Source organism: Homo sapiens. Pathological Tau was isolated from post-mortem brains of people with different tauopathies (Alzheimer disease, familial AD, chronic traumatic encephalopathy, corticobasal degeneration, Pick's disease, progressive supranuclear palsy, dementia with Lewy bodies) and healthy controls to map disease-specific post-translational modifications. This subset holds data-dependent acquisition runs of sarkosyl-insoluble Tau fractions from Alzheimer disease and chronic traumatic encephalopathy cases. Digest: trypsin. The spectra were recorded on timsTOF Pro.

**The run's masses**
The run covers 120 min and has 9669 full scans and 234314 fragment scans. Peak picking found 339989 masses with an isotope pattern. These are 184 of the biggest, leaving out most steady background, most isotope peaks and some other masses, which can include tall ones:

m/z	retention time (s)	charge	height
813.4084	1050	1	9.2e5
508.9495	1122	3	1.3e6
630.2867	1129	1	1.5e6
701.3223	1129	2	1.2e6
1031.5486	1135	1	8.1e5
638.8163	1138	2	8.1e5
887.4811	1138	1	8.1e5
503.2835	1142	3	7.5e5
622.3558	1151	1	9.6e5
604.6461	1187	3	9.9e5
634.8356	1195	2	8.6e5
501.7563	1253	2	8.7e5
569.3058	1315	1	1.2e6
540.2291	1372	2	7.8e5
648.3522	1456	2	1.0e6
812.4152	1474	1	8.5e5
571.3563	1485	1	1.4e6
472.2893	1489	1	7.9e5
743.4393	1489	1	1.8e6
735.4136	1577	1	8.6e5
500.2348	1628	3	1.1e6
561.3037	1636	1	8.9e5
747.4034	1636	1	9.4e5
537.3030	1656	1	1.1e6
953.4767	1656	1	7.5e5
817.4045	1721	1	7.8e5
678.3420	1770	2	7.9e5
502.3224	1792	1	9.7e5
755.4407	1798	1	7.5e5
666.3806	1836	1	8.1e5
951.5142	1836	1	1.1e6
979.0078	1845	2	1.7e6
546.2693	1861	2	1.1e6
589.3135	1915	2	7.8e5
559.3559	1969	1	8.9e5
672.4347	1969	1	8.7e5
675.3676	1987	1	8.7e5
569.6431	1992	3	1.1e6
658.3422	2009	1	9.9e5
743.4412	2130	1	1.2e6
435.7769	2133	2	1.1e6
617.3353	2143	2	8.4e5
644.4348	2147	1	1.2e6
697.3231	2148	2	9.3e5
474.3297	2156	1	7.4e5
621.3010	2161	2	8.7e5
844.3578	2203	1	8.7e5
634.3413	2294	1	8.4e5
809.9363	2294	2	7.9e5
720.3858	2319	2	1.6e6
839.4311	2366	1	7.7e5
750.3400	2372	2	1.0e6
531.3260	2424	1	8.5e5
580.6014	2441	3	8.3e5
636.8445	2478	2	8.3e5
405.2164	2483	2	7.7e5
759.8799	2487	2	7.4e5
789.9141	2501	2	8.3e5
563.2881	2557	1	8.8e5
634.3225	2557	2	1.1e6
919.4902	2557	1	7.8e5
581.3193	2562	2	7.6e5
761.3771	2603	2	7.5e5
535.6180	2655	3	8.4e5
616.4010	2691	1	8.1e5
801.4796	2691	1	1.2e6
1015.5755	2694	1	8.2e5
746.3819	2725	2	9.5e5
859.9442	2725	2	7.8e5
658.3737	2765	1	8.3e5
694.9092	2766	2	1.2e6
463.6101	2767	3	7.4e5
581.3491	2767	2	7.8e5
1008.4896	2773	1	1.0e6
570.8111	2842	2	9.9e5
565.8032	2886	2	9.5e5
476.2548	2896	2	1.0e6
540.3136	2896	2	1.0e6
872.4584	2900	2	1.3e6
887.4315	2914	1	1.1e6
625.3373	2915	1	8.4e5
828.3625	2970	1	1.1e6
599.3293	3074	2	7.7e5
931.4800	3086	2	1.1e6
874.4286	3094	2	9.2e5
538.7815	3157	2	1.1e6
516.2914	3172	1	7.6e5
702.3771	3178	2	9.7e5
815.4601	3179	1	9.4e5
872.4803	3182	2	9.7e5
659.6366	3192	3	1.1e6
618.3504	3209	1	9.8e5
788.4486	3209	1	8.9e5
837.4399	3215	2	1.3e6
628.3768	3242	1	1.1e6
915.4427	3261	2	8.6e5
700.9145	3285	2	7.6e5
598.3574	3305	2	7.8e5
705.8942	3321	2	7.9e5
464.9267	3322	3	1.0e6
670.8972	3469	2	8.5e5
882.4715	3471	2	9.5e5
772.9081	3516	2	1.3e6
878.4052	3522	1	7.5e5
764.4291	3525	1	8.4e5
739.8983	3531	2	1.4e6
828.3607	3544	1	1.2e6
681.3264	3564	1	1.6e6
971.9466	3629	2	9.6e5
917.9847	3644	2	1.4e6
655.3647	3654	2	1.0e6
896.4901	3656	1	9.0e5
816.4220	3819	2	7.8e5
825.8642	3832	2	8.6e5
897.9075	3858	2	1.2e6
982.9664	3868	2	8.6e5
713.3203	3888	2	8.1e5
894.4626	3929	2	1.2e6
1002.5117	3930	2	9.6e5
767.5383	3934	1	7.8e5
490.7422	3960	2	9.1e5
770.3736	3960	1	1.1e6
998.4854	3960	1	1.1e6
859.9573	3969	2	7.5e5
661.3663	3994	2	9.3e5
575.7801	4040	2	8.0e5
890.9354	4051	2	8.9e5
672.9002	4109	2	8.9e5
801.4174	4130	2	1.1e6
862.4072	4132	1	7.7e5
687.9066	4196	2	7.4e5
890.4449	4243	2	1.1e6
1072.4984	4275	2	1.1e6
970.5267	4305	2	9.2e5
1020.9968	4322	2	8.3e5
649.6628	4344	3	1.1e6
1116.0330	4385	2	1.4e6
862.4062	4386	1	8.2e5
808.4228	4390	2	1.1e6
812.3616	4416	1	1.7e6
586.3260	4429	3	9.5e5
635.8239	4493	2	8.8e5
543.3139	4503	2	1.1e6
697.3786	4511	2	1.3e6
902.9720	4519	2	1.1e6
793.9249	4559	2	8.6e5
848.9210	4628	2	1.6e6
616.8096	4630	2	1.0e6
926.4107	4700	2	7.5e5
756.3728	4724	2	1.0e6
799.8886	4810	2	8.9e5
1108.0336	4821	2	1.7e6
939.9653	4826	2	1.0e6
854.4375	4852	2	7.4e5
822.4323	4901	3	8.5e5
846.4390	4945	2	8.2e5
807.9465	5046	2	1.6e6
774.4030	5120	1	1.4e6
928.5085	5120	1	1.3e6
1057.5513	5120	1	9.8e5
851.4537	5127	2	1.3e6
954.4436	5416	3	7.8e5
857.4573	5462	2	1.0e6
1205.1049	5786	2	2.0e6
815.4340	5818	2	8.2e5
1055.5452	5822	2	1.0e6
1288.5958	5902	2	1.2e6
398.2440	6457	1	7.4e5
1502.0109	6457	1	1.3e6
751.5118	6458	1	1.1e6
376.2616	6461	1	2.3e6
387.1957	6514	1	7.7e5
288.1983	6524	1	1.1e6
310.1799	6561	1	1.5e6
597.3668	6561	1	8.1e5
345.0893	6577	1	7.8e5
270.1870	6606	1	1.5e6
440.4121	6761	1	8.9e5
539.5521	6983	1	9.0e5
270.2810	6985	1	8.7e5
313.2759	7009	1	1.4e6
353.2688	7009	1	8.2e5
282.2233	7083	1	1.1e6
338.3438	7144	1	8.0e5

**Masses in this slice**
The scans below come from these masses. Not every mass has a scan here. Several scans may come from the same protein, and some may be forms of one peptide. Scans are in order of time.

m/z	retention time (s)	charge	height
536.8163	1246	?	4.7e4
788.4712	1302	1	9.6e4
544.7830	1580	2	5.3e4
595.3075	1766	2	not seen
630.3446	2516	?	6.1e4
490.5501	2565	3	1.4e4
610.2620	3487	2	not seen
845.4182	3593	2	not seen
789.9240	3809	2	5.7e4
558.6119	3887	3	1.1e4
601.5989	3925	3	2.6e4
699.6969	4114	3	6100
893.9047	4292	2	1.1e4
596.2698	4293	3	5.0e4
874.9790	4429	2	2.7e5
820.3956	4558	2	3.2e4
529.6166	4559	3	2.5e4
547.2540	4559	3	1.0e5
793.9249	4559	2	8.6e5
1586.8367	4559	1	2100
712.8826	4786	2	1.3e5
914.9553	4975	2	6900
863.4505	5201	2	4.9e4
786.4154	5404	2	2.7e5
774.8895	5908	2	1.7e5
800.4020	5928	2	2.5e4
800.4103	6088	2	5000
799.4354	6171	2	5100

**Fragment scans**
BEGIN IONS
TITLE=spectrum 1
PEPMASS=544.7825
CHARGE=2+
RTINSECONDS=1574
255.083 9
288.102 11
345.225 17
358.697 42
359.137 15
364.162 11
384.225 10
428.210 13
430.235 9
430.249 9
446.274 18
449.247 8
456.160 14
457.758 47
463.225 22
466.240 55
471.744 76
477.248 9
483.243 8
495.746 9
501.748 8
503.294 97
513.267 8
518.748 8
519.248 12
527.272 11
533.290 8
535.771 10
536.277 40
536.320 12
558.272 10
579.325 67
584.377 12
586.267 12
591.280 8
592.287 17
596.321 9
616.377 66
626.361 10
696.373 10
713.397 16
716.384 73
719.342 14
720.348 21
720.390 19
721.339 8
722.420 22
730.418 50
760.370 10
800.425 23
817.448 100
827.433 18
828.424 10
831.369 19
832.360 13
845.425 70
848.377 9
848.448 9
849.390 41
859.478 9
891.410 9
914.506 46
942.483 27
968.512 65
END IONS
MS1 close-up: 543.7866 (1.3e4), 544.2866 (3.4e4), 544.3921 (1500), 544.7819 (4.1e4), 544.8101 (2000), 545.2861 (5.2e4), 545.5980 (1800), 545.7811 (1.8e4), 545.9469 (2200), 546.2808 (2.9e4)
Interpreted peaks: y3 at 345.23, b3 at 359.14, y4 at 446.27, y9-NH3++ at 449.25, b4-NH3 at 456.16, y9++ at 457.76, y5 at 503.29, prec-H2O++ at 535.77, a5 at 558.27, b5 at 586.27, y6 at 616.38, y7-NH3 at 713.40, y7 at 730.42, y8-NH3 at 800.43, y8 at 817.45, y9 at 914.51
Likeliest peptide: C(pam)PSNLGTGLR
Assignment confidence: confident, 99%
From: Creatine kinase B-type (CKB, P12277) (or a close relative)

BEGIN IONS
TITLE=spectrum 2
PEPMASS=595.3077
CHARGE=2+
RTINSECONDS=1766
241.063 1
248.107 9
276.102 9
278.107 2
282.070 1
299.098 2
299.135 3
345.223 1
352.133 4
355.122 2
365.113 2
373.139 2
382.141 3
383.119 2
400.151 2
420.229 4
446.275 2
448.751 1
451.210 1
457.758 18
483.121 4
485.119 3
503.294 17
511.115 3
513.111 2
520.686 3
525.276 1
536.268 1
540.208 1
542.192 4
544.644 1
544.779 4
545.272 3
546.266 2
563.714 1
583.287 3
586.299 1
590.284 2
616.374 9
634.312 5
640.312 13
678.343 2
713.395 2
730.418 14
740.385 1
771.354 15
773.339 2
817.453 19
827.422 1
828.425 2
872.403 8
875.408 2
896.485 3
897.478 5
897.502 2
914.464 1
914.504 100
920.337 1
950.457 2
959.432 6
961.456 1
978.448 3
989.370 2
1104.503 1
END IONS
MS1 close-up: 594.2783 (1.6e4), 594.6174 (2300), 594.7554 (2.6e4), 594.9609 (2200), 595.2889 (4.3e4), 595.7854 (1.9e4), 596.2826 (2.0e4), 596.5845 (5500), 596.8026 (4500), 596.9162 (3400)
Compared with scan 1, the neutral mass is about 101.05 Da heavier. Recurring here: that scan's y3, y4, y5, y6, y7, y8, y9 and y9++.
Interpreted peaks: a2 at 248.11, b2 at 276.10, internal PSN at 299.14, y3 at 345.22, y4 at 446.28, y9-H2O++ at 448.75, y9++ at 457.76, y5 at 503.29, y10-NH3++ at 536.27, y10++ at 544.78, prec-H2O++ at 586.30, y6 at 616.37, y7-NH3 at 713.40, y7 at 730.42, y8 at 817.45, y9-H2O at 896.49, y9-NH3 at 897.48, y9 at 914.50
Likeliest peptide: TC(pam)PSNLGTGLR
Assignment confidence: confident, 99%
From: Creatine kinase B-type (CKB, P12277) (or a close relative)

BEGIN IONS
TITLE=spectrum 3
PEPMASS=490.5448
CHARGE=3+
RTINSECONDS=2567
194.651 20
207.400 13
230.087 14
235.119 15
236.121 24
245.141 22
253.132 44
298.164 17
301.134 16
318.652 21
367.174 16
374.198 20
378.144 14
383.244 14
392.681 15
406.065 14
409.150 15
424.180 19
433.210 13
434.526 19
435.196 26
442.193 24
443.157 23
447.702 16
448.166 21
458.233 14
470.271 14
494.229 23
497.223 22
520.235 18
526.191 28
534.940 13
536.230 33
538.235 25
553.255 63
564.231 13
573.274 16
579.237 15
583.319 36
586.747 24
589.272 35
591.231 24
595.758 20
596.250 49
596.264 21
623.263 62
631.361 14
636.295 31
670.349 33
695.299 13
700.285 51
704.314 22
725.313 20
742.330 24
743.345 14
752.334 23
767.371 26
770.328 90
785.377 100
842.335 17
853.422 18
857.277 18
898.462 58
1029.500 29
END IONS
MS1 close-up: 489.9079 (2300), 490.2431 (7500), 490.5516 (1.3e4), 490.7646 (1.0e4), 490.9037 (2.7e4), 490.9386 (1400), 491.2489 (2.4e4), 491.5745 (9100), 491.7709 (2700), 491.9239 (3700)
Interpreted peaks: y2-H2O at 235.12, y2 at 253.13, y3 at 367.17, y6++ at 424.18, internal M(ox)WN at 448.17, b4 at 494.23, y4-NH3 at 536.23, y4 at 553.26, b5 at 623.26, y5 at 700.29, b6-H2O at 752.33, b6 at 770.33
Likeliest peptide: SKDYEFM(ox)WNPH
Assignment confidence: confident, 99%
From: Creatine kinase B-type (CKB, P12277)

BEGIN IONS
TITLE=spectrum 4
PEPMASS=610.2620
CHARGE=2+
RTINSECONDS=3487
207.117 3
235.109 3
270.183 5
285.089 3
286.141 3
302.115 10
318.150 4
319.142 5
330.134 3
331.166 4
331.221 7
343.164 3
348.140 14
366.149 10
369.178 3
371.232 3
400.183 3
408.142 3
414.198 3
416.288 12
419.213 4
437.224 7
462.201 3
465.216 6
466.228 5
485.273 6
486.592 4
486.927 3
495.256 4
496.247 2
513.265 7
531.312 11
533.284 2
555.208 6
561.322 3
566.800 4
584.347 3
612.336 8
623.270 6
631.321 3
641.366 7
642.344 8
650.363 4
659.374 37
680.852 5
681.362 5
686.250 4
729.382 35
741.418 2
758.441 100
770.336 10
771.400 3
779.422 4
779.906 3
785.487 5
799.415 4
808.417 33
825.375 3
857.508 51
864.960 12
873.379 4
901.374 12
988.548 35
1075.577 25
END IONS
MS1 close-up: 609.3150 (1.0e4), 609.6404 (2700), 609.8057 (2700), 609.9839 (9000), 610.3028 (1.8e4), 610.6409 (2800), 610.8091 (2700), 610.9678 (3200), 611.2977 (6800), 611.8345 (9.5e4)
Interpreted peaks: y2-NH3 at 302.12, y2 at 319.14, b3 at 331.17, b5 at 623.27, b6 at 770.34, a7 at 873.38, b7 at 901.37
Likeliest peptide: SKDYEFMWN
Assignment confidence: tentative, 50%
From: Creatine kinase B-type (CKB, P12277), if the peptide is right

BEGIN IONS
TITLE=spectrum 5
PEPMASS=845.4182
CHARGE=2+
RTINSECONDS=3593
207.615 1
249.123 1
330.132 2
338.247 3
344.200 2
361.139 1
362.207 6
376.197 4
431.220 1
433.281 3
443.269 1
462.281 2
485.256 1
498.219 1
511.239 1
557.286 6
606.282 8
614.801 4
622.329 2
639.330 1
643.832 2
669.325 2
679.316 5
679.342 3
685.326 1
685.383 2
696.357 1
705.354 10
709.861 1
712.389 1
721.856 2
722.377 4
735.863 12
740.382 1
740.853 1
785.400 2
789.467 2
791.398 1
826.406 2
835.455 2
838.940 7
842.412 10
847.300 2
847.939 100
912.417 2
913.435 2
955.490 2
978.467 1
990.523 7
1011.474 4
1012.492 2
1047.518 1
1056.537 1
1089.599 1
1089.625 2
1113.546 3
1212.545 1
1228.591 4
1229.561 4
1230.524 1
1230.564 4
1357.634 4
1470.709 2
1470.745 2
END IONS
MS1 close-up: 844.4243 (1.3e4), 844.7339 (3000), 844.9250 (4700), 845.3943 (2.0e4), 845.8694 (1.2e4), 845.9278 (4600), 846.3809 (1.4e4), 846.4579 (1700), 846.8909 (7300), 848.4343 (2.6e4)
Interpreted peaks: b2 at 249.12, b3-H2O at 344.20, b3 at 362.21, b4-H2O at 443.27, y9-H2O++ at 606.28, y5 at 669.33, b5 at 679.34, y7 at 912.42, y8 at 1011.47, y9 at 1229.56, y9 isotope at 1230.56
Likeliest peptide: TFLVW(diox)VNEEDHLR
Assignment confidence: tentative, 40%
From: Creatine kinase B-type (CKB, P12277), if the peptide is right

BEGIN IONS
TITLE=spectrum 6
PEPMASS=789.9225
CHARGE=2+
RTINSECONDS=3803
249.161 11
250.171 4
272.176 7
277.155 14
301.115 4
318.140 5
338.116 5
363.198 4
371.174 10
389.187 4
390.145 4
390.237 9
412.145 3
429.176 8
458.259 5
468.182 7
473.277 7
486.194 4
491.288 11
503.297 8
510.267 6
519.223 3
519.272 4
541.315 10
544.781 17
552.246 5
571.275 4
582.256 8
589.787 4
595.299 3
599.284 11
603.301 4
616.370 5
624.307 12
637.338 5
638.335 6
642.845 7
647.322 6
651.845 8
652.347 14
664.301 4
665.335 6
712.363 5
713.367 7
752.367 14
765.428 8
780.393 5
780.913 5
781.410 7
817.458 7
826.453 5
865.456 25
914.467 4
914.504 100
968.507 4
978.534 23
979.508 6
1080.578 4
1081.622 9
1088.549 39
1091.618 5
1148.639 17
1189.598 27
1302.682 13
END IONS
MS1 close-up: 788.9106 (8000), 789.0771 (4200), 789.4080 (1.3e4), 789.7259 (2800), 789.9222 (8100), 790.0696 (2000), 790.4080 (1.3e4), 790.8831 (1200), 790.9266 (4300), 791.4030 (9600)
Compared with scan 2, this peptide measures about 389.23 Da heavier. The peaks in common include that scan's y5, y6, y8, y9 and y10++. Moved by the same mass: that scan's b2 to 665.34 (b5 here).
Interpreted peaks: a2 at 249.16, b2 at 277.16, internal LTC(pam)-H2O at 371.17, internal LTC(pam) at 389.19, b3 at 390.24, b4-H2O at 473.28, b4 at 491.29, y5 at 503.30, y10++ at 544.78, y11++ at 595.30, y6 at 616.37, a5 at 637.34, y12-H2O++ at 642.85, b5-H2O at 647.32, y12++ at 651.85, b5 at 665.34, prec-H2O++ at 780.91, prec-NH3++ at 781.41, y8 at 817.46, y9 at 914.50, y10 at 1088.55, y11 at 1189.60, y12 at 1302.68
Likeliest peptide: YILTC(pam)PSNLGTGLR
Assignment confidence: confident, 99%
From: Creatine kinase B-type (CKB, P12277) (or a close relative)

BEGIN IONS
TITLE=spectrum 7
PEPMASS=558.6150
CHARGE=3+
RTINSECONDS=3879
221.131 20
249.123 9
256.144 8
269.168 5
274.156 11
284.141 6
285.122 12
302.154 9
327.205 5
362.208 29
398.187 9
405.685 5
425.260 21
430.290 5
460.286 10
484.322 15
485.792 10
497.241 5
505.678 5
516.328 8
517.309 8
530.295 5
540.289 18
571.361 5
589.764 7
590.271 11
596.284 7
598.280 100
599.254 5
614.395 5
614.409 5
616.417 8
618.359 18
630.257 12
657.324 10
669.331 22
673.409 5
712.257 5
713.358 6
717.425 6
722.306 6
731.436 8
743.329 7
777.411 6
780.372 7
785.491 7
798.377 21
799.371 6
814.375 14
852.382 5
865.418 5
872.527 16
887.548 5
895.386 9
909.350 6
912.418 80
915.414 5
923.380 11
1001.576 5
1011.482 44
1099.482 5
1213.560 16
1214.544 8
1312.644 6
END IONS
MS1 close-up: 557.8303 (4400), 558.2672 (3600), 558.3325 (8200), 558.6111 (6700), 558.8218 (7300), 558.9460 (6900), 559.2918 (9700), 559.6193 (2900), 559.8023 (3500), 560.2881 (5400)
Interpreted peaks: a2 at 221.13, b2 at 249.12, b3 at 362.21, y3 at 425.26, y8-H2O++ at 497.24, y4 at 540.29, y9-H2O++ at 598.28, y5 at 669.33, y11++ at 713.36, y6-H2O at 780.37, y6 at 798.38, y7-NH3 at 895.39, y7 at 912.42, y8 at 1011.48, y9 at 1213.56, y10 at 1312.64
Likeliest peptide: TFLVW(ox)VNEEDHLR
Assignment confidence: fairly confident, 90%
From: Creatine kinase B-type (CKB, P12277)

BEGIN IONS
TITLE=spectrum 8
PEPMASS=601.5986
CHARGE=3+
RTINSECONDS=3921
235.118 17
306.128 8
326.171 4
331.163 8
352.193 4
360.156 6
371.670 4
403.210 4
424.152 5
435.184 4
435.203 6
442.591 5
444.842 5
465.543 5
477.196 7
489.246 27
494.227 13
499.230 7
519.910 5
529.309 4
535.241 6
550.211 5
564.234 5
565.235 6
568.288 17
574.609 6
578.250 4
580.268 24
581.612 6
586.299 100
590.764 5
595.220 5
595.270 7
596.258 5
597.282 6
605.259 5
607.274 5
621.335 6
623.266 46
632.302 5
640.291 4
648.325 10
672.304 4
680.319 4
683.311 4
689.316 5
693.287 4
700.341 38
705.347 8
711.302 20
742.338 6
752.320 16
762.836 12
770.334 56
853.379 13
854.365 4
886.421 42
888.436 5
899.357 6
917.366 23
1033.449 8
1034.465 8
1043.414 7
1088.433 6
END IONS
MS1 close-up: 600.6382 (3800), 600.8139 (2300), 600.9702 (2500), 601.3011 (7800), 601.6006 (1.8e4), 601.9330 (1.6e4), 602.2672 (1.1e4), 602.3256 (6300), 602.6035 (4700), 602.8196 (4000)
Compared with scan 3, the neutral mass is about 333.16 Da heavier. Recurring here: scan 3's b4, b5 and b6. Moved by the same mass, divided by the ion's charge: that scan's y2 to 586.30 (y5 here), y3 to 700.34 (y6 here), y4 to 886.42 (y7 here), y5 to 1033.45 (y8 here), y6++ to 590.76 (y9++ here).
Interpreted peaks: internal PH at 235.12, b3 at 331.16, y3 at 352.19, internal EFM(ox) at 424.15, y7-NH3++ at 435.20, b4-NH3 at 477.20, y4 at 489.25, b4 at 494.23, internal WNPH at 535.24, prec-CH4SO+++ at 580.27, y5 at 586.30, y9++ at 590.76, a5 at 595.27, b5-H2O at 605.26, b5 at 623.27, y6-NH3 at 683.31, y6 at 700.34, a6 at 742.34, b6-H2O at 752.32, b6 at 770.33, y7 at 886.42, b7-H2O at 899.36, b7 at 917.37, y8 at 1033.45
Likeliest peptide: SKDYEFM(ox)WNPHLGY
Assignment confidence: confident, 99%
From: Creatine kinase B-type (CKB, P12277)

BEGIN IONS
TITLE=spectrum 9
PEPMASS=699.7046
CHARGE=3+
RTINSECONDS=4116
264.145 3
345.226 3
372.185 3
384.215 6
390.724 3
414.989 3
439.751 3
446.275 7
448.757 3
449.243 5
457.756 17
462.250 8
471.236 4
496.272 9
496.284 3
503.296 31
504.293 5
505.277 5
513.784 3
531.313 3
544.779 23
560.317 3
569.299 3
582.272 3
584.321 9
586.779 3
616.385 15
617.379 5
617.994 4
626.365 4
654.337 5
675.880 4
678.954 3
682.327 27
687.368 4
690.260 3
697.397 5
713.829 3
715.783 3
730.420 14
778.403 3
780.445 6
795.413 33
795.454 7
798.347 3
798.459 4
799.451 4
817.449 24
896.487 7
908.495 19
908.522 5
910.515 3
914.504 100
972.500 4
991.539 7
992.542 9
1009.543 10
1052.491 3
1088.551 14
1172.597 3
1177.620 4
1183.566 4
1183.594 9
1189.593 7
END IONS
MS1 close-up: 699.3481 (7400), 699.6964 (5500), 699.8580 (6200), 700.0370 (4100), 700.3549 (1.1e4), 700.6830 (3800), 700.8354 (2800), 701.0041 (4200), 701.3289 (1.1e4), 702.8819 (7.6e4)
Relative to scan 6, the neutral mass is about 518.26 Da heavier. The peaks in common include scan 6's y5, y6, y8, y9, y10, y10++ and y11. Shifted by that mass: that scan's b2 to 795.41 (b7 here), b3 to 908.50 (b8 here), b4 to 1009.54 (b9 here), b5 to 1183.59 (b10 here).
Interpreted peaks: y3 at 345.23, internal SNLG at 372.19, y4 at 446.28, y9-H2O++ at 448.76, y9-NH3++ at 449.24, y9++ at 457.76, b4 at 462.25, internal HLGY at 471.24, b9-H2O++ at 496.27, y5 at 503.30, b9++ at 505.28, y10++ at 544.78, y11-NH3++ at 586.78, y6 at 616.39, a6 at 654.34, b6 at 682.33, y7 at 730.42, b7 at 795.41, y8-H2O at 799.45, y8 at 817.45, y9-H2O at 896.49, b8 at 908.50, y9 at 914.50, b9-H2O at 991.54, b9-H2O isotope at 992.54, b9 at 1009.54, y10 at 1088.55, b10 at 1183.59, y11 at 1189.59
Likeliest peptide: NPHLGYILTC(pam)PSNLGTGLR
Assignment confidence: confident, 99%
From: Creatine kinase B-type (CKB, P12277)

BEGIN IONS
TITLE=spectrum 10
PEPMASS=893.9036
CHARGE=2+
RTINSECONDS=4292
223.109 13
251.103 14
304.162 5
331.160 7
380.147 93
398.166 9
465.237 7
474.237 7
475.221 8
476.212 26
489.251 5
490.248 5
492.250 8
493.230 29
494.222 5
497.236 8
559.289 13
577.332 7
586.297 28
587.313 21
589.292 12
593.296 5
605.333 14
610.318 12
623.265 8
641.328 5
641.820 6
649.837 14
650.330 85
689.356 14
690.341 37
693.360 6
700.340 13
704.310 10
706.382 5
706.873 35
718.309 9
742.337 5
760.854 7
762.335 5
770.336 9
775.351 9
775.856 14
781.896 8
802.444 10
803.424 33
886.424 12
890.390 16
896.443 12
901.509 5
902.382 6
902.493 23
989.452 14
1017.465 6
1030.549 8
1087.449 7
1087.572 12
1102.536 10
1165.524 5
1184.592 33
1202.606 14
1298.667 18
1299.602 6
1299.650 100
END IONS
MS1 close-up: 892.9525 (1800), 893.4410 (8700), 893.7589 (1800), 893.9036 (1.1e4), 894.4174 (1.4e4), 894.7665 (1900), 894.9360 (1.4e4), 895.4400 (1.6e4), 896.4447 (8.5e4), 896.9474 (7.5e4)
Against scan 8, the neutral mass is about 15.98 Da lighter. The peaks in common include that scan's b3, b4, b5, b6, y4, y5, y6 and y7. Moved by the same mass: scan 8's y8 to 1017.47.
Interpreted peaks: b3 at 331.16, b4-H2O at 476.21, y4 at 489.25, b4 at 494.22, y5 at 586.30, b5 at 623.27, y6 at 700.34, b11++ at 718.31, a6 at 742.34, b6 at 770.34, y7 at 886.42, y8 at 1017.47, b8 at 1087.45
Likeliest peptide: SKDYEFMWNPHLGY
Assignment confidence: fairly confident, 90%
From: Creatine kinase B-type (CKB, P12277)

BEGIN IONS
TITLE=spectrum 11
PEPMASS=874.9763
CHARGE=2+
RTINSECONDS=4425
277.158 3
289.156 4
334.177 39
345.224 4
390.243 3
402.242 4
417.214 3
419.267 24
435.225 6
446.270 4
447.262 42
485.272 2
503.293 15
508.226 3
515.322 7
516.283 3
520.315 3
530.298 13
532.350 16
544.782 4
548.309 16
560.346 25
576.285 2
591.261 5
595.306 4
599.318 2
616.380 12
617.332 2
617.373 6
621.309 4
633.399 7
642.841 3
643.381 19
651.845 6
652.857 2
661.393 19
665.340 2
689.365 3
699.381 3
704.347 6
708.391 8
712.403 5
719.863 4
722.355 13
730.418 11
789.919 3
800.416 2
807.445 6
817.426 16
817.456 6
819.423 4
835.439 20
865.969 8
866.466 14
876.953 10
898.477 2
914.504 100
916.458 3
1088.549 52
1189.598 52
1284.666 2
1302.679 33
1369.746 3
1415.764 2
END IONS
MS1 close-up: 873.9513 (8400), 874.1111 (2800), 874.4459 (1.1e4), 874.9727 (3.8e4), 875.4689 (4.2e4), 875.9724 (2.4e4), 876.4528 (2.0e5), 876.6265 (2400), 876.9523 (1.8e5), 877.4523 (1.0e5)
Against scan 6, this peptide measures about 170.11 Da heavier. Shared peaks include that scan's y8, y9, y10, y10++, y11, y11++, y12 and y12++. Moved by the same mass: scan 6's b2 to 447.26 (b4 here), b3 to 560.35 (b5 here), b4 to 661.39 (b6 here), b5 to 835.44 (b7 here).
Interpreted peaks: b3 at 334.18, y3 at 345.22, a4 at 419.27, y4 at 446.27, b4 at 447.26, y5 at 503.29, a5 at 532.35, y10++ at 544.78, b5 at 560.35, y11++ at 595.31, y6 at 616.38, a6 at 633.40, y12-H2O++ at 642.84, b6-H2O at 643.38, y12++ at 651.85, b6 at 661.39, y13-H2O++ at 699.38, y13++ at 708.39, y7-H2O at 712.40, y7 at 730.42, y14++ at 789.92, y8-NH3 at 800.42, a7 at 807.45, b7-H2O at 817.43, y8 at 817.46, b7 at 835.44, prec-H2O++ at 865.97, prec-NH3++ at 866.47, y9 at 914.50, y10 at 1088.55, y11 at 1189.60, y12-H2O at 1284.67, y12 at 1302.68, y13 at 1415.76
Likeliest peptide: LGYILTC(pam)PSNLGTGLR
Assignment confidence: confident, 99%
From: Creatine kinase B-type (CKB, P12277) (or a close relative)

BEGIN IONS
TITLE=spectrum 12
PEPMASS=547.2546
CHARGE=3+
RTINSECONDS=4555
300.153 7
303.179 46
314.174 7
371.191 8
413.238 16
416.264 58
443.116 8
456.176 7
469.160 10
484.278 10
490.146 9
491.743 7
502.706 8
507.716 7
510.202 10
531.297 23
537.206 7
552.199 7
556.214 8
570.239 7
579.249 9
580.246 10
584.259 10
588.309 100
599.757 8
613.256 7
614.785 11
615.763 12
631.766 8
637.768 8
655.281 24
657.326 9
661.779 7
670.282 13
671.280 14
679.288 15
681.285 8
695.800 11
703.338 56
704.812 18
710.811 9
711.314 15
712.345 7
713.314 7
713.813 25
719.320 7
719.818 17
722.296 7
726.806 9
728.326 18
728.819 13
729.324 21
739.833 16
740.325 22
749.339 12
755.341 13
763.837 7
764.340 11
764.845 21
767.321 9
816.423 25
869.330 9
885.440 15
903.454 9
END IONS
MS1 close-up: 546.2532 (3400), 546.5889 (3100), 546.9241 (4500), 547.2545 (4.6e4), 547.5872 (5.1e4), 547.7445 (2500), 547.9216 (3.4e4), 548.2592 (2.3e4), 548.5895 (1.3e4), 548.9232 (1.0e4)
Interpreted peaks: none
Likeliest peptide: unassigned

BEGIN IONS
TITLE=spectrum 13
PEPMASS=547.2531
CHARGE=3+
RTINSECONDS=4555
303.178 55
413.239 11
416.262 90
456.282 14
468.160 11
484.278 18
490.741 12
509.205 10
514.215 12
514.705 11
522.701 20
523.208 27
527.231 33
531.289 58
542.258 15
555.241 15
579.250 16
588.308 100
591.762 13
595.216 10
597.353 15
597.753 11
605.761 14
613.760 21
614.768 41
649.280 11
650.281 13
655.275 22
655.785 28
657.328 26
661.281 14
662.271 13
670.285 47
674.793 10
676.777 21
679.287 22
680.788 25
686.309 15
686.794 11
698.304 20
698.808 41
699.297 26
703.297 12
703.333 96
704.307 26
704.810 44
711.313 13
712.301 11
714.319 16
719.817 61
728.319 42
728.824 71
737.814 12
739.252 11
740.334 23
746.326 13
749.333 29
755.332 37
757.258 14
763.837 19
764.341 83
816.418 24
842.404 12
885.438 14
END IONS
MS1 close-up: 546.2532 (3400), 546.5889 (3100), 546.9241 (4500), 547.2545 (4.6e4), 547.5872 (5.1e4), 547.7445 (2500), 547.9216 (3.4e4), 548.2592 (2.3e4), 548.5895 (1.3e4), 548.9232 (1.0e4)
Interpreted peaks: none
Likeliest peptide: unknown

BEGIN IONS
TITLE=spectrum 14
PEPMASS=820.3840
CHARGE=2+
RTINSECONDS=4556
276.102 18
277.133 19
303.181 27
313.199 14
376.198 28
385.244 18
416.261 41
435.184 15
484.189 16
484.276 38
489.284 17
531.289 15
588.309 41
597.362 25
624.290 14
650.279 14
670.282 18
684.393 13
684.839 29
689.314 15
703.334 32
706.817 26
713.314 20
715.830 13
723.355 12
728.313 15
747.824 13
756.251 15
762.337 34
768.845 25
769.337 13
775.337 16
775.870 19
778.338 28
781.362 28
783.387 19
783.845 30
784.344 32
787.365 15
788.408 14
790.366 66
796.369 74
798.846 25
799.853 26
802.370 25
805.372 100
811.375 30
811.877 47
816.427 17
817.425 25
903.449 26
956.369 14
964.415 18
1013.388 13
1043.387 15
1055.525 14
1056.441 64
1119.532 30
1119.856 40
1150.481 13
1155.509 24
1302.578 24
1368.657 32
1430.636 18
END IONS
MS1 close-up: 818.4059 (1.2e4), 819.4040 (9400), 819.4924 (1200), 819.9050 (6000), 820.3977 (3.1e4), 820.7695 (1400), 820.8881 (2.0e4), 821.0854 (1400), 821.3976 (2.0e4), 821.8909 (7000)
Interpreted peaks: y3 at 303.18, y4 at 416.26, b5 at 484.28, y5 at 531.29, y6 at 588.31, b6 at 597.36, y13-NH3++ at 670.28, b7 at 684.39, y14++ at 728.31, y7 at 756.25, prec-H2O++ at 811.38, prec-NH3++ at 811.88, y9 at 956.37, y10 at 1043.39
Likeliest peptide: LAVEALSSLDGDLAGR + an iron(III) ion in place of three protons (+52.911 Da) (site open)
Assignment confidence: fairly confident, 90%
From: Creatine kinase B-type (CKB, P12277)

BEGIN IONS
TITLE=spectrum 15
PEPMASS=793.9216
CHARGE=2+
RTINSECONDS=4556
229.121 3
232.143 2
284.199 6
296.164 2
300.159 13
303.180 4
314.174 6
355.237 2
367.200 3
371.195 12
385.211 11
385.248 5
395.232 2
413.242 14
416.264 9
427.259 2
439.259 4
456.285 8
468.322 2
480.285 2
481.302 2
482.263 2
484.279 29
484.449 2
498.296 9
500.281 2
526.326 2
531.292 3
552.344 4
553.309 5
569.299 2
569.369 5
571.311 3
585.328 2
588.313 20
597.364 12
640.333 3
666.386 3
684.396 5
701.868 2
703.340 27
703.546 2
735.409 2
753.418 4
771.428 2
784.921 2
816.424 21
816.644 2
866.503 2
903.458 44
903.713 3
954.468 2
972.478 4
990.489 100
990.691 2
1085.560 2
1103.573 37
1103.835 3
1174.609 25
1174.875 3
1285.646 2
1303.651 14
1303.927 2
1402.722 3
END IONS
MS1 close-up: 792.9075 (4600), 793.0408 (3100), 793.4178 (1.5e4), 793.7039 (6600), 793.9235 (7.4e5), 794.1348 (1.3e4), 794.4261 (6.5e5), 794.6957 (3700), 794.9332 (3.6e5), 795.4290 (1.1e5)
Against scan 14, this peptide measures about 52.92 Da lighter. Shared peaks include that scan's b5, b6, b7, y3, y4, y5 and y6. Shifted by that mass: that scan's y7 to 703.34, y9 to 903.46.
Interpreted peaks: internal VE at 229.12, y2 at 232.14, b3 at 284.20, internal EAL-H2O at 296.16, internal AVE at 300.16, y3 at 303.18, internal EAL at 314.17, internal AVEA at 371.20, a4 at 385.25, b4-H2O at 395.23, b4 at 413.24, y4 at 416.26, a5 at 456.29, b5 at 484.28, y5 at 531.29, a6 at 569.37, y6 at 588.31, b6 at 597.36, b7-H2O at 666.39, b7 at 684.40, y14++ at 701.87, y7 at 703.34, b8-H2O at 753.42, b8 at 771.43, prec-H2O++ at 784.92, y8 at 816.42, b9-H2O at 866.50, y9 at 903.46, y10-H2O at 972.48, y10 at 990.49, y11-H2O at 1085.56, y11 at 1103.57, y12 at 1174.61, y13-H2O at 1285.65, y13 at 1303.65, y14 at 1402.72
Likeliest peptide: LAVEALSSLDGDLAGR
Assignment confidence: confident, 99%
From: Creatine kinase B-type (CKB, P12277)

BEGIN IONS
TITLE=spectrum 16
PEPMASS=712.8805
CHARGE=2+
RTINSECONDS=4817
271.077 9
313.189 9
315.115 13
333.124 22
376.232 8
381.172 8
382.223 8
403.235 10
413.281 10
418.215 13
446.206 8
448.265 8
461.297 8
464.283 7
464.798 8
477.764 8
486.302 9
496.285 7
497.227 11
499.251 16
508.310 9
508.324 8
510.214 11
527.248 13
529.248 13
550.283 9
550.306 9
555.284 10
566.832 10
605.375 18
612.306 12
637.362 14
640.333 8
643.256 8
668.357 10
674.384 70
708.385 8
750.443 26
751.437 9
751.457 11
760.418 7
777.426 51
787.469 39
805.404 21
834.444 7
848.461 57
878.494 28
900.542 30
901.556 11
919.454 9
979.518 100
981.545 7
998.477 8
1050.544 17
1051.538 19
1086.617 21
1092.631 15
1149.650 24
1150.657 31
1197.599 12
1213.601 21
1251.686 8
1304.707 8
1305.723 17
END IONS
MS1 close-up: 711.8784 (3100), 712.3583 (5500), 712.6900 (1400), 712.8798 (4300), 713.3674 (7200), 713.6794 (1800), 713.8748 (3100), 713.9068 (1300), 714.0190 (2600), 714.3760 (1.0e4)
Interpreted peaks: b3-H2O at 315.12, b3 at 333.12, a4 at 418.22, b4 at 446.21, y4 at 508.31, b5-H2O at 529.25, y5 at 637.36, y6 at 750.44, y7 at 878.49, y9 at 1092.63, y10 at 1149.65, y10 isotope at 1150.66
Likeliest peptide: C(pam)TGLTQIETLFK
Assignment confidence: confident, 99%
From: Creatine kinase B-type (CKB, P12277)

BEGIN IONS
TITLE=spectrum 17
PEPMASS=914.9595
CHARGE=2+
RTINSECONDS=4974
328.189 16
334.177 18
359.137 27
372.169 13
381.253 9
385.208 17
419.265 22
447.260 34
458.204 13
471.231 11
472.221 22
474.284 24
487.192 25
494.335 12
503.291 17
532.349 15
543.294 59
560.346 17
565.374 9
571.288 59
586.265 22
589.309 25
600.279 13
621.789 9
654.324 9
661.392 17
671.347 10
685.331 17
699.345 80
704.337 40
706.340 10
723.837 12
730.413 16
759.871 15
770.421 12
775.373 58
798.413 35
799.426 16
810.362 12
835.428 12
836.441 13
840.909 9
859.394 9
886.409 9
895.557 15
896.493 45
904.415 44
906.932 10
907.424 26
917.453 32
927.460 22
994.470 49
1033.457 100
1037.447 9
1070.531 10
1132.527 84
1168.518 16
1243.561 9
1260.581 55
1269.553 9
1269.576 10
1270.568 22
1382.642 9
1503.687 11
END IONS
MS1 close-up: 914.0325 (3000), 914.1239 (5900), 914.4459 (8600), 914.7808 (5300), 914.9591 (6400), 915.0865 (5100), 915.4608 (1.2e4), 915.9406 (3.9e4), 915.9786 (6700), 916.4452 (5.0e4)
Against scan 11, the neutral mass is about 79.97 Da heavier. Recurring here: that scan's b3, b4, b5, b6, b7, y5 and y7. Shifted by that mass: that scan's y9 to 994.47, y10 to 1168.52, y11 to 1269.58, y12 to 1382.64.
Interpreted peaks: b3 at 334.18, a4 at 419.27, b4 at 447.26, y5 at 503.29, a5 at 532.35, b5 at 560.35, b6 at 661.39, y7 at 730.41, y8-H3PO4 at 799.43, b7 at 835.43, y9-H3PO4 at 896.49, y9 at 994.47, y10-H3PO4 at 1070.53, y10 at 1168.52, y11 at 1269.58, y12 at 1382.64
Likeliest peptide: LGYILTC(pam)PS(ph)NLGTGLR
Assignment confidence: fairly confident, 95%
From: Creatine kinase B-type (CKB, P12277) (or a close relative)

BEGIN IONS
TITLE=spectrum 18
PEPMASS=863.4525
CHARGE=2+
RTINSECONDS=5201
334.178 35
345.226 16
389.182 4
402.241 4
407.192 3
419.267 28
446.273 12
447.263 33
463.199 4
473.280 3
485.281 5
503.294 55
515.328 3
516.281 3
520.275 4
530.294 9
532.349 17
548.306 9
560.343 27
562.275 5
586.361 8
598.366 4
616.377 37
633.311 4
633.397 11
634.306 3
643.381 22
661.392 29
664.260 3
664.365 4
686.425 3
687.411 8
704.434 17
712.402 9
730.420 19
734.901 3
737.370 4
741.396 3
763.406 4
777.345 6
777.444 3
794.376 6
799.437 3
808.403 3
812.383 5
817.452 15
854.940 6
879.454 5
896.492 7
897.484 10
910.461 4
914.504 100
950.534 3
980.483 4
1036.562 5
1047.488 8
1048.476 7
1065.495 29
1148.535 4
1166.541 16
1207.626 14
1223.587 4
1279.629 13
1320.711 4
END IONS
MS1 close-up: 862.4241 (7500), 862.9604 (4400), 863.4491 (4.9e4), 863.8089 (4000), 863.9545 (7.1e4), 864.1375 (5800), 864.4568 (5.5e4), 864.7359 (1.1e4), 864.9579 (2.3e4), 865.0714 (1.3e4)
Compared with scan 11, this peptide measures about 23.05 Da lighter. The peaks in common include that scan's b6, y3, y4, y5, y6, y7, y8 and y9. Moved by the same mass: scan 11's b7 to 812.38, y10 to 1065.50, y11 to 1166.54, y12 to 1279.63.
Interpreted peaks: b3 at 334.18, y3 at 345.23, a4 at 419.27, y4 at 446.27, b4 at 447.26, y5-H2O at 485.28, y5 at 503.29, a5 at 532.35, b5 at 560.34, y6-H2O at 598.37, y6 at 616.38, a6 at 633.40, b6-H2O at 643.38, b6 at 661.39, y7-H2O at 712.40, y7 at 730.42, b7-H2O at 794.38, y8-H2O at 799.44, b7 at 812.38, y8 at 817.45, prec-NH3++ at 854.94, y9-H2O at 896.49, y9-NH3 at 897.48, y9 at 914.50, y10-H2O at 1047.49, y10-NH3 at 1048.48, y10 at 1065.50, y11-H2O at 1148.54, y11 at 1166.54, b11 at 1223.59, y12 at 1279.63
Likeliest peptide: LGYILTC(triox)PSNLGTGLR
Assignment confidence: fairly confident, 90%
From: Creatine kinase B-type (CKB, P12277) (or a close relative)

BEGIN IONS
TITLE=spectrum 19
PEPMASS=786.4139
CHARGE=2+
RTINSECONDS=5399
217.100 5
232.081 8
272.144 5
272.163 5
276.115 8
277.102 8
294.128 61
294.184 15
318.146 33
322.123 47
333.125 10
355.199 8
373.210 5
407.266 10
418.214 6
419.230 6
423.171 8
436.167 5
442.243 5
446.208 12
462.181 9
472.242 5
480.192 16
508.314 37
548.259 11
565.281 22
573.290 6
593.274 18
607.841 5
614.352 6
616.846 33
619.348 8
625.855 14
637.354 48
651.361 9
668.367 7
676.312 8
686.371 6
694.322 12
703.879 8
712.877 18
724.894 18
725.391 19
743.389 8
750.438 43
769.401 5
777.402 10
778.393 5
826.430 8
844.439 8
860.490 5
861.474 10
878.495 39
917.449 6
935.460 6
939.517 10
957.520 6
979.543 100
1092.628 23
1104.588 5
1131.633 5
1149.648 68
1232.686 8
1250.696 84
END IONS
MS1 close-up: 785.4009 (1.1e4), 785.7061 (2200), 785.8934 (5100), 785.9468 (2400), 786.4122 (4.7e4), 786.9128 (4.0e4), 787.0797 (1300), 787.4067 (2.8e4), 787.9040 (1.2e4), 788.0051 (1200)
Against scan 16, this peptide measures about 147.07 Da heavier. Shared peaks include that scan's y4, y5, y6, y7, y9 and y10. Shifted by that mass: that scan's b3 to 480.19 (b4 here), b4 to 593.27 (b5 here).
Interpreted peaks: a2 at 294.13, y2 at 294.18, b2 at 322.12, internal TGLT at 373.21, y3 at 407.27, b3 at 423.17, internal C(pam)TGL at 446.21, b4-H2O at 462.18, internal TQIE at 472.24, b4 at 480.19, y4 at 508.31, a5 at 565.28, b5 at 593.27, y11-H2O++ at 616.85, y5-H2O at 619.35, y11++ at 625.86, y5 at 637.35, b6-H2O at 676.31, b6 at 694.32, y12-H2O++ at 703.88, y12++ at 712.88, y6 at 750.44, prec-H2O++ at 777.40, y7-H2O at 860.49, y7-NH3 at 861.47, y7 at 878.50, b8-H2O at 917.45, b8 at 935.46, y8 at 979.54, y9 at 1092.63, y10-H2O at 1131.63, y10 at 1149.65, y11-H2O at 1232.69, y11 at 1250.70
Likeliest peptide: FC(pam)TGLTQIETLFK
Assignment confidence: confident, 99%
From: Creatine kinase B-type (CKB, P12277)

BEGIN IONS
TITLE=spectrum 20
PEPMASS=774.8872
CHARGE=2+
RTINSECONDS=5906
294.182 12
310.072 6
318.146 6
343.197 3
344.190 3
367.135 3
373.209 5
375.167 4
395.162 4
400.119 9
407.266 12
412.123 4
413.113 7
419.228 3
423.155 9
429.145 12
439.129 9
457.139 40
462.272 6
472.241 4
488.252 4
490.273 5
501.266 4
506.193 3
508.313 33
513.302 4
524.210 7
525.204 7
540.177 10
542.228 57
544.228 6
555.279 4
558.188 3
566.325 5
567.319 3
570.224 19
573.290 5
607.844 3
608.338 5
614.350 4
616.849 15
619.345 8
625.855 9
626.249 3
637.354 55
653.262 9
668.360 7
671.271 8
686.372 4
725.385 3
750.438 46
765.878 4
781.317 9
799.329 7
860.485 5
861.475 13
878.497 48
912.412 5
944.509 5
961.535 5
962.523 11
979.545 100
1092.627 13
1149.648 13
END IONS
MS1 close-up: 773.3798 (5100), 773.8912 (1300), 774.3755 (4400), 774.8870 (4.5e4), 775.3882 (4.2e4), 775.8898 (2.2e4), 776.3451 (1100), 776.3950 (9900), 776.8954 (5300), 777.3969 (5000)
Against scan 19, the neutral mass is about 23.05 Da lighter. Shared peaks include that scan's y4, y5, y6, y7, y8, y9, y10 and y11++. Moved by the same mass: scan 19's b3 to 400.12, b4 to 457.14, b5 to 570.22, b6 to 671.27, b8 to 912.41.
Interpreted peaks: y2 at 294.18, internal C(triox)TG at 310.07, internal LTQ at 343.20, internal TGLT at 373.21, b3 at 400.12, y3 at 407.27, internal C(triox)TGL at 423.16, a4 at 429.15, b4-H2O at 439.13, b4 at 457.14, internal TQIE at 472.24, y8++ at 490.27, y4 at 508.31, a5 at 542.23, y10-H2O++ at 566.33, b5 at 570.22, y11-H2O++ at 616.85, y5-H2O at 619.35, y11++ at 625.86, y5 at 637.35, b6-H2O at 653.26, b6 at 671.27, y6 at 750.44, prec-H2O++ at 765.88, b7-H2O at 781.32, b7 at 799.33, y7-H2O at 860.49, y7-NH3 at 861.48, y7 at 878.50, b8 at 912.41, y8-H2O at 961.54, y8-NH3 at 962.52, y8 at 979.55, y9 at 1092.63, y10 at 1149.65
Likeliest peptide: FC(triox)TGLTQIETLFK
Assignment confidence: fairly confident, 90%
From: Creatine kinase B-type (CKB, P12277)

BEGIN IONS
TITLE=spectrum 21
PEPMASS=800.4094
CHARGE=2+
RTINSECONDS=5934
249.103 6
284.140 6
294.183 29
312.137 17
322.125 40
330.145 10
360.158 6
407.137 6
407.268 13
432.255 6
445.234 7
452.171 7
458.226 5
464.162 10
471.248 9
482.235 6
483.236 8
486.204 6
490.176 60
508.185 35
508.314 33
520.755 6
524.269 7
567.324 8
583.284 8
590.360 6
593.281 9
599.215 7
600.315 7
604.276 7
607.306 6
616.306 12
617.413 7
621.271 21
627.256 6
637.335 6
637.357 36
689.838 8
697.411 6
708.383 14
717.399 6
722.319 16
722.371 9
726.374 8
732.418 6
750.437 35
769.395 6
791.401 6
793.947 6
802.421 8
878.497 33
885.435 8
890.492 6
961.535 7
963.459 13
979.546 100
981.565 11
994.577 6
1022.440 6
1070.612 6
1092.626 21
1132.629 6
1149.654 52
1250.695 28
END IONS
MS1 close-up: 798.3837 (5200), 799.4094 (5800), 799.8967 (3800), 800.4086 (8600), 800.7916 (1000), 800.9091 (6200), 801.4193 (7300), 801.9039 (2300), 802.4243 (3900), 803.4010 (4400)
Against scan 19, the neutral mass is about 27.99 Da heavier. Shared peaks include that scan's y4, y5, y6, y7, y8, y9, y10 and y11. Moved by the same mass: scan 19's b4 to 508.19, b5 to 621.27, b6 to 722.32, b8 to 963.46.
Interpreted peaks: y2 at 294.18, a2 at 322.13, y3 at 407.27, b4-H2O at 490.18, b4 at 508.19, y4 at 508.31, b5 at 621.27, y5 at 637.36, b6 at 722.32, y6-H2O at 732.42, y6 at 750.44, prec-H2O++ at 791.40, y7 at 878.50, y8-H2O at 961.54, b8 at 963.46, y8 at 979.55, y9 at 1092.63, y10-NH3 at 1132.63, y10 at 1149.65, y11 at 1250.70
Likeliest peptide: (fo)-FC(pam)TGLTQIETLFK
Assignment confidence: fairly confident, 90%
From: Creatine kinase B-type (CKB, P12277)

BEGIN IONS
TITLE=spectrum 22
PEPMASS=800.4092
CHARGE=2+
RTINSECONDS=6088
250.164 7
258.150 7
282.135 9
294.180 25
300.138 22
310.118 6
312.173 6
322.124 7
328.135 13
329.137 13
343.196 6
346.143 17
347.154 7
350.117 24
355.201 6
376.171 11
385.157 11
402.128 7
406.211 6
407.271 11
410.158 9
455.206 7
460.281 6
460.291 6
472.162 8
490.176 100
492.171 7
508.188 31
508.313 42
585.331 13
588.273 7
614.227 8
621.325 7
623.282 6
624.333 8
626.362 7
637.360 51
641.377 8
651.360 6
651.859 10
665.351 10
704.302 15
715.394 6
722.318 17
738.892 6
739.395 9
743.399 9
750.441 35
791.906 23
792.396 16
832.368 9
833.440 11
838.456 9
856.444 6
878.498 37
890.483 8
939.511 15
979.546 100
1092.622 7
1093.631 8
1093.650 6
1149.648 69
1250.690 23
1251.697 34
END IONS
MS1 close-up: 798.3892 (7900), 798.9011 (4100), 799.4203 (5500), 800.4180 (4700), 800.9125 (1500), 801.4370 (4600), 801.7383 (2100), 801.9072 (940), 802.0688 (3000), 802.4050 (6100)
The same precursor as scan 21, but 3 min later. The peaks in common include that scan's y4, y5, y6, y7, y8, y9, y10 and y11.
Interpreted peaks: y2 at 294.18, a2 at 322.12, internal LTQ at 343.20, b2 at 350.12, y3 at 407.27, b4-H2O at 490.18, b4 at 508.19, y4 at 508.31, y5 at 637.36, b6-H2O at 704.30, b6 at 722.32, y6 at 750.44, prec-NH3++ at 791.91, b7-H2O at 832.37, y7 at 878.50, y8 at 979.55, y9 at 1092.62, y9 isotope at 1093.63, y10 at 1149.65, y11 at 1250.69, y11 isotope at 1251.70
Likeliest peptide: (fo)-FC(pam)TGLTQIETLFK
Assignment confidence: fairly confident, 90%
From: Creatine kinase B-type (CKB, P12277)

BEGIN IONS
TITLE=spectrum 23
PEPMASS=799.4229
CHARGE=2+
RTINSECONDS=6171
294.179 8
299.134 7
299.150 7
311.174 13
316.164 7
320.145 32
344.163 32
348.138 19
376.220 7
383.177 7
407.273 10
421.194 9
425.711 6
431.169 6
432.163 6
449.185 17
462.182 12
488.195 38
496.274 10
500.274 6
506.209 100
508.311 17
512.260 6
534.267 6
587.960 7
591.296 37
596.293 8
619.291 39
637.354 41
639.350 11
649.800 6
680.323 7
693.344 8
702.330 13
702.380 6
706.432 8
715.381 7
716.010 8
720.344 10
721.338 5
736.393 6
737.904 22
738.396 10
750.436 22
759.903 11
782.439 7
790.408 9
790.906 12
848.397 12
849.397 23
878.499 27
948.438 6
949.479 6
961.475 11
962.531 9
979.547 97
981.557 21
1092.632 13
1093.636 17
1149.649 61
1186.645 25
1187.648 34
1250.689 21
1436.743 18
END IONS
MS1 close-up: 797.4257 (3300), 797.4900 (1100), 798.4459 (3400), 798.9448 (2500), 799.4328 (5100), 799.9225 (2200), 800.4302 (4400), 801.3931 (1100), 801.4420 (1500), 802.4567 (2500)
Relative to scan 19, this peptide measures about 26.02 Da heavier. Shared peaks include that scan's y4, y5, y6, y7, y8, y9, y10 and y11. Shifted by that mass: scan 19's b2 to 348.14, b3 to 449.19, b4 to 506.21, b5 to 619.29, b6 to 720.34.
Interpreted peaks: y2 at 294.18, a2 at 320.15, b2 at 348.14, a3 at 421.19, b3-H2O at 431.17, b3 at 449.19, b4-H2O at 488.20, b4 at 506.21, y4 at 508.31, a5 at 591.30, b5 at 619.29, y5 at 637.35, b6-H2O at 702.33, b6 at 720.34, y6 at 750.44, prec-H2O++ at 790.41, prec-NH3++ at 790.91, b7 at 848.40, y7 at 878.50, b8 at 961.48, y8-NH3 at 962.53, y8 at 979.55, y9 at 1092.63, y9 isotope at 1093.64, y10 at 1149.65, y11 at 1250.69
Likeliest peptide: (+26)-FC(pam)TGLTQIETLFK
Assignment confidence: fairly confident, 90%
From: Creatine kinase B-type (CKB, P12277)

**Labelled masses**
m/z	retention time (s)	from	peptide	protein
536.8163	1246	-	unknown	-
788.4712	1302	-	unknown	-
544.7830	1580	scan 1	C(pam)PSNLGTGLR	CKB (or a close relative)
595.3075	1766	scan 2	TC(pam)PSNLGTGLR	CKB (or a close relative)
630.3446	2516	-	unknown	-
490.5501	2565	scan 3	SKDYEFM(ox)WNPH	CKB
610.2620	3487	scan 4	SKDYEFMWN (uncertain)	CKB, if the peptide is right
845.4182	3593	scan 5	TFLVW(diox)VNEEDHLR (only a guess)	CKB, if the peptide is right
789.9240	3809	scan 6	YILTC(pam)PSNLGTGLR	CKB (or a close relative)
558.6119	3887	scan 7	TFLVW(ox)VNEEDHLR	CKB
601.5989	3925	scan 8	SKDYEFM(ox)WNPHLGY	CKB
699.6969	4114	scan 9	NPHLGYILTC(pam)PSNLGTGLR	CKB
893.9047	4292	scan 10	SKDYEFMWNPHLGY	CKB
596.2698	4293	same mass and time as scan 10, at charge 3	SKDYEFMWNPHLGY	CKB
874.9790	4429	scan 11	LGYILTC(pam)PSNLGTGLR	CKB (or a close relative)
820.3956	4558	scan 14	LAVEALSSLDGDLAGR with an iron(III) ion in place of three protons (+52.911 Da) (unlocalised)	CKB
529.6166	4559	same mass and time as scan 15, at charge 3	LAVEALSSLDGDLAGR	CKB
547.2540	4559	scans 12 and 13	unknown	-
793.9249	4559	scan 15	LAVEALSSLDGDLAGR	CKB
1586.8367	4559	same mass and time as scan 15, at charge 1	LAVEALSSLDGDLAGR	CKB
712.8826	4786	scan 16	C(pam)TGLTQIETLFK	CKB
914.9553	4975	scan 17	LGYILTC(pam)PS(ph)NLGTGLR	CKB (or a close relative)
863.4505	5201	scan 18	LGYILTC(triox)PSNLGTGLR	CKB (or a close relative)
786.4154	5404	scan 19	FC(pam)TGLTQIETLFK	CKB
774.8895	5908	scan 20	FC(triox)TGLTQIETLFK	CKB
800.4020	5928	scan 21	(fo)-FC(pam)TGLTQIETLFK	CKB
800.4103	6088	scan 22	(fo)-FC(pam)TGLTQIETLFK	CKB
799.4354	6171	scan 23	(+26)-FC(pam)TGLTQIETLFK	CKB

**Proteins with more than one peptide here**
- Scans 1, 2, 3, 6, 7, 8, 9, 10, 11, 14, 15, 16, 17, 18, 19, 20, 21, 22 and 23: 11 peptides of Creatine kinase B-type (CKB, P12277). These scans cover residues 157-172, 224-236 and 253-292 of its 381 residues. 4 of the peptides could also come from a close relative. Scans 4 and 5 may belong here too.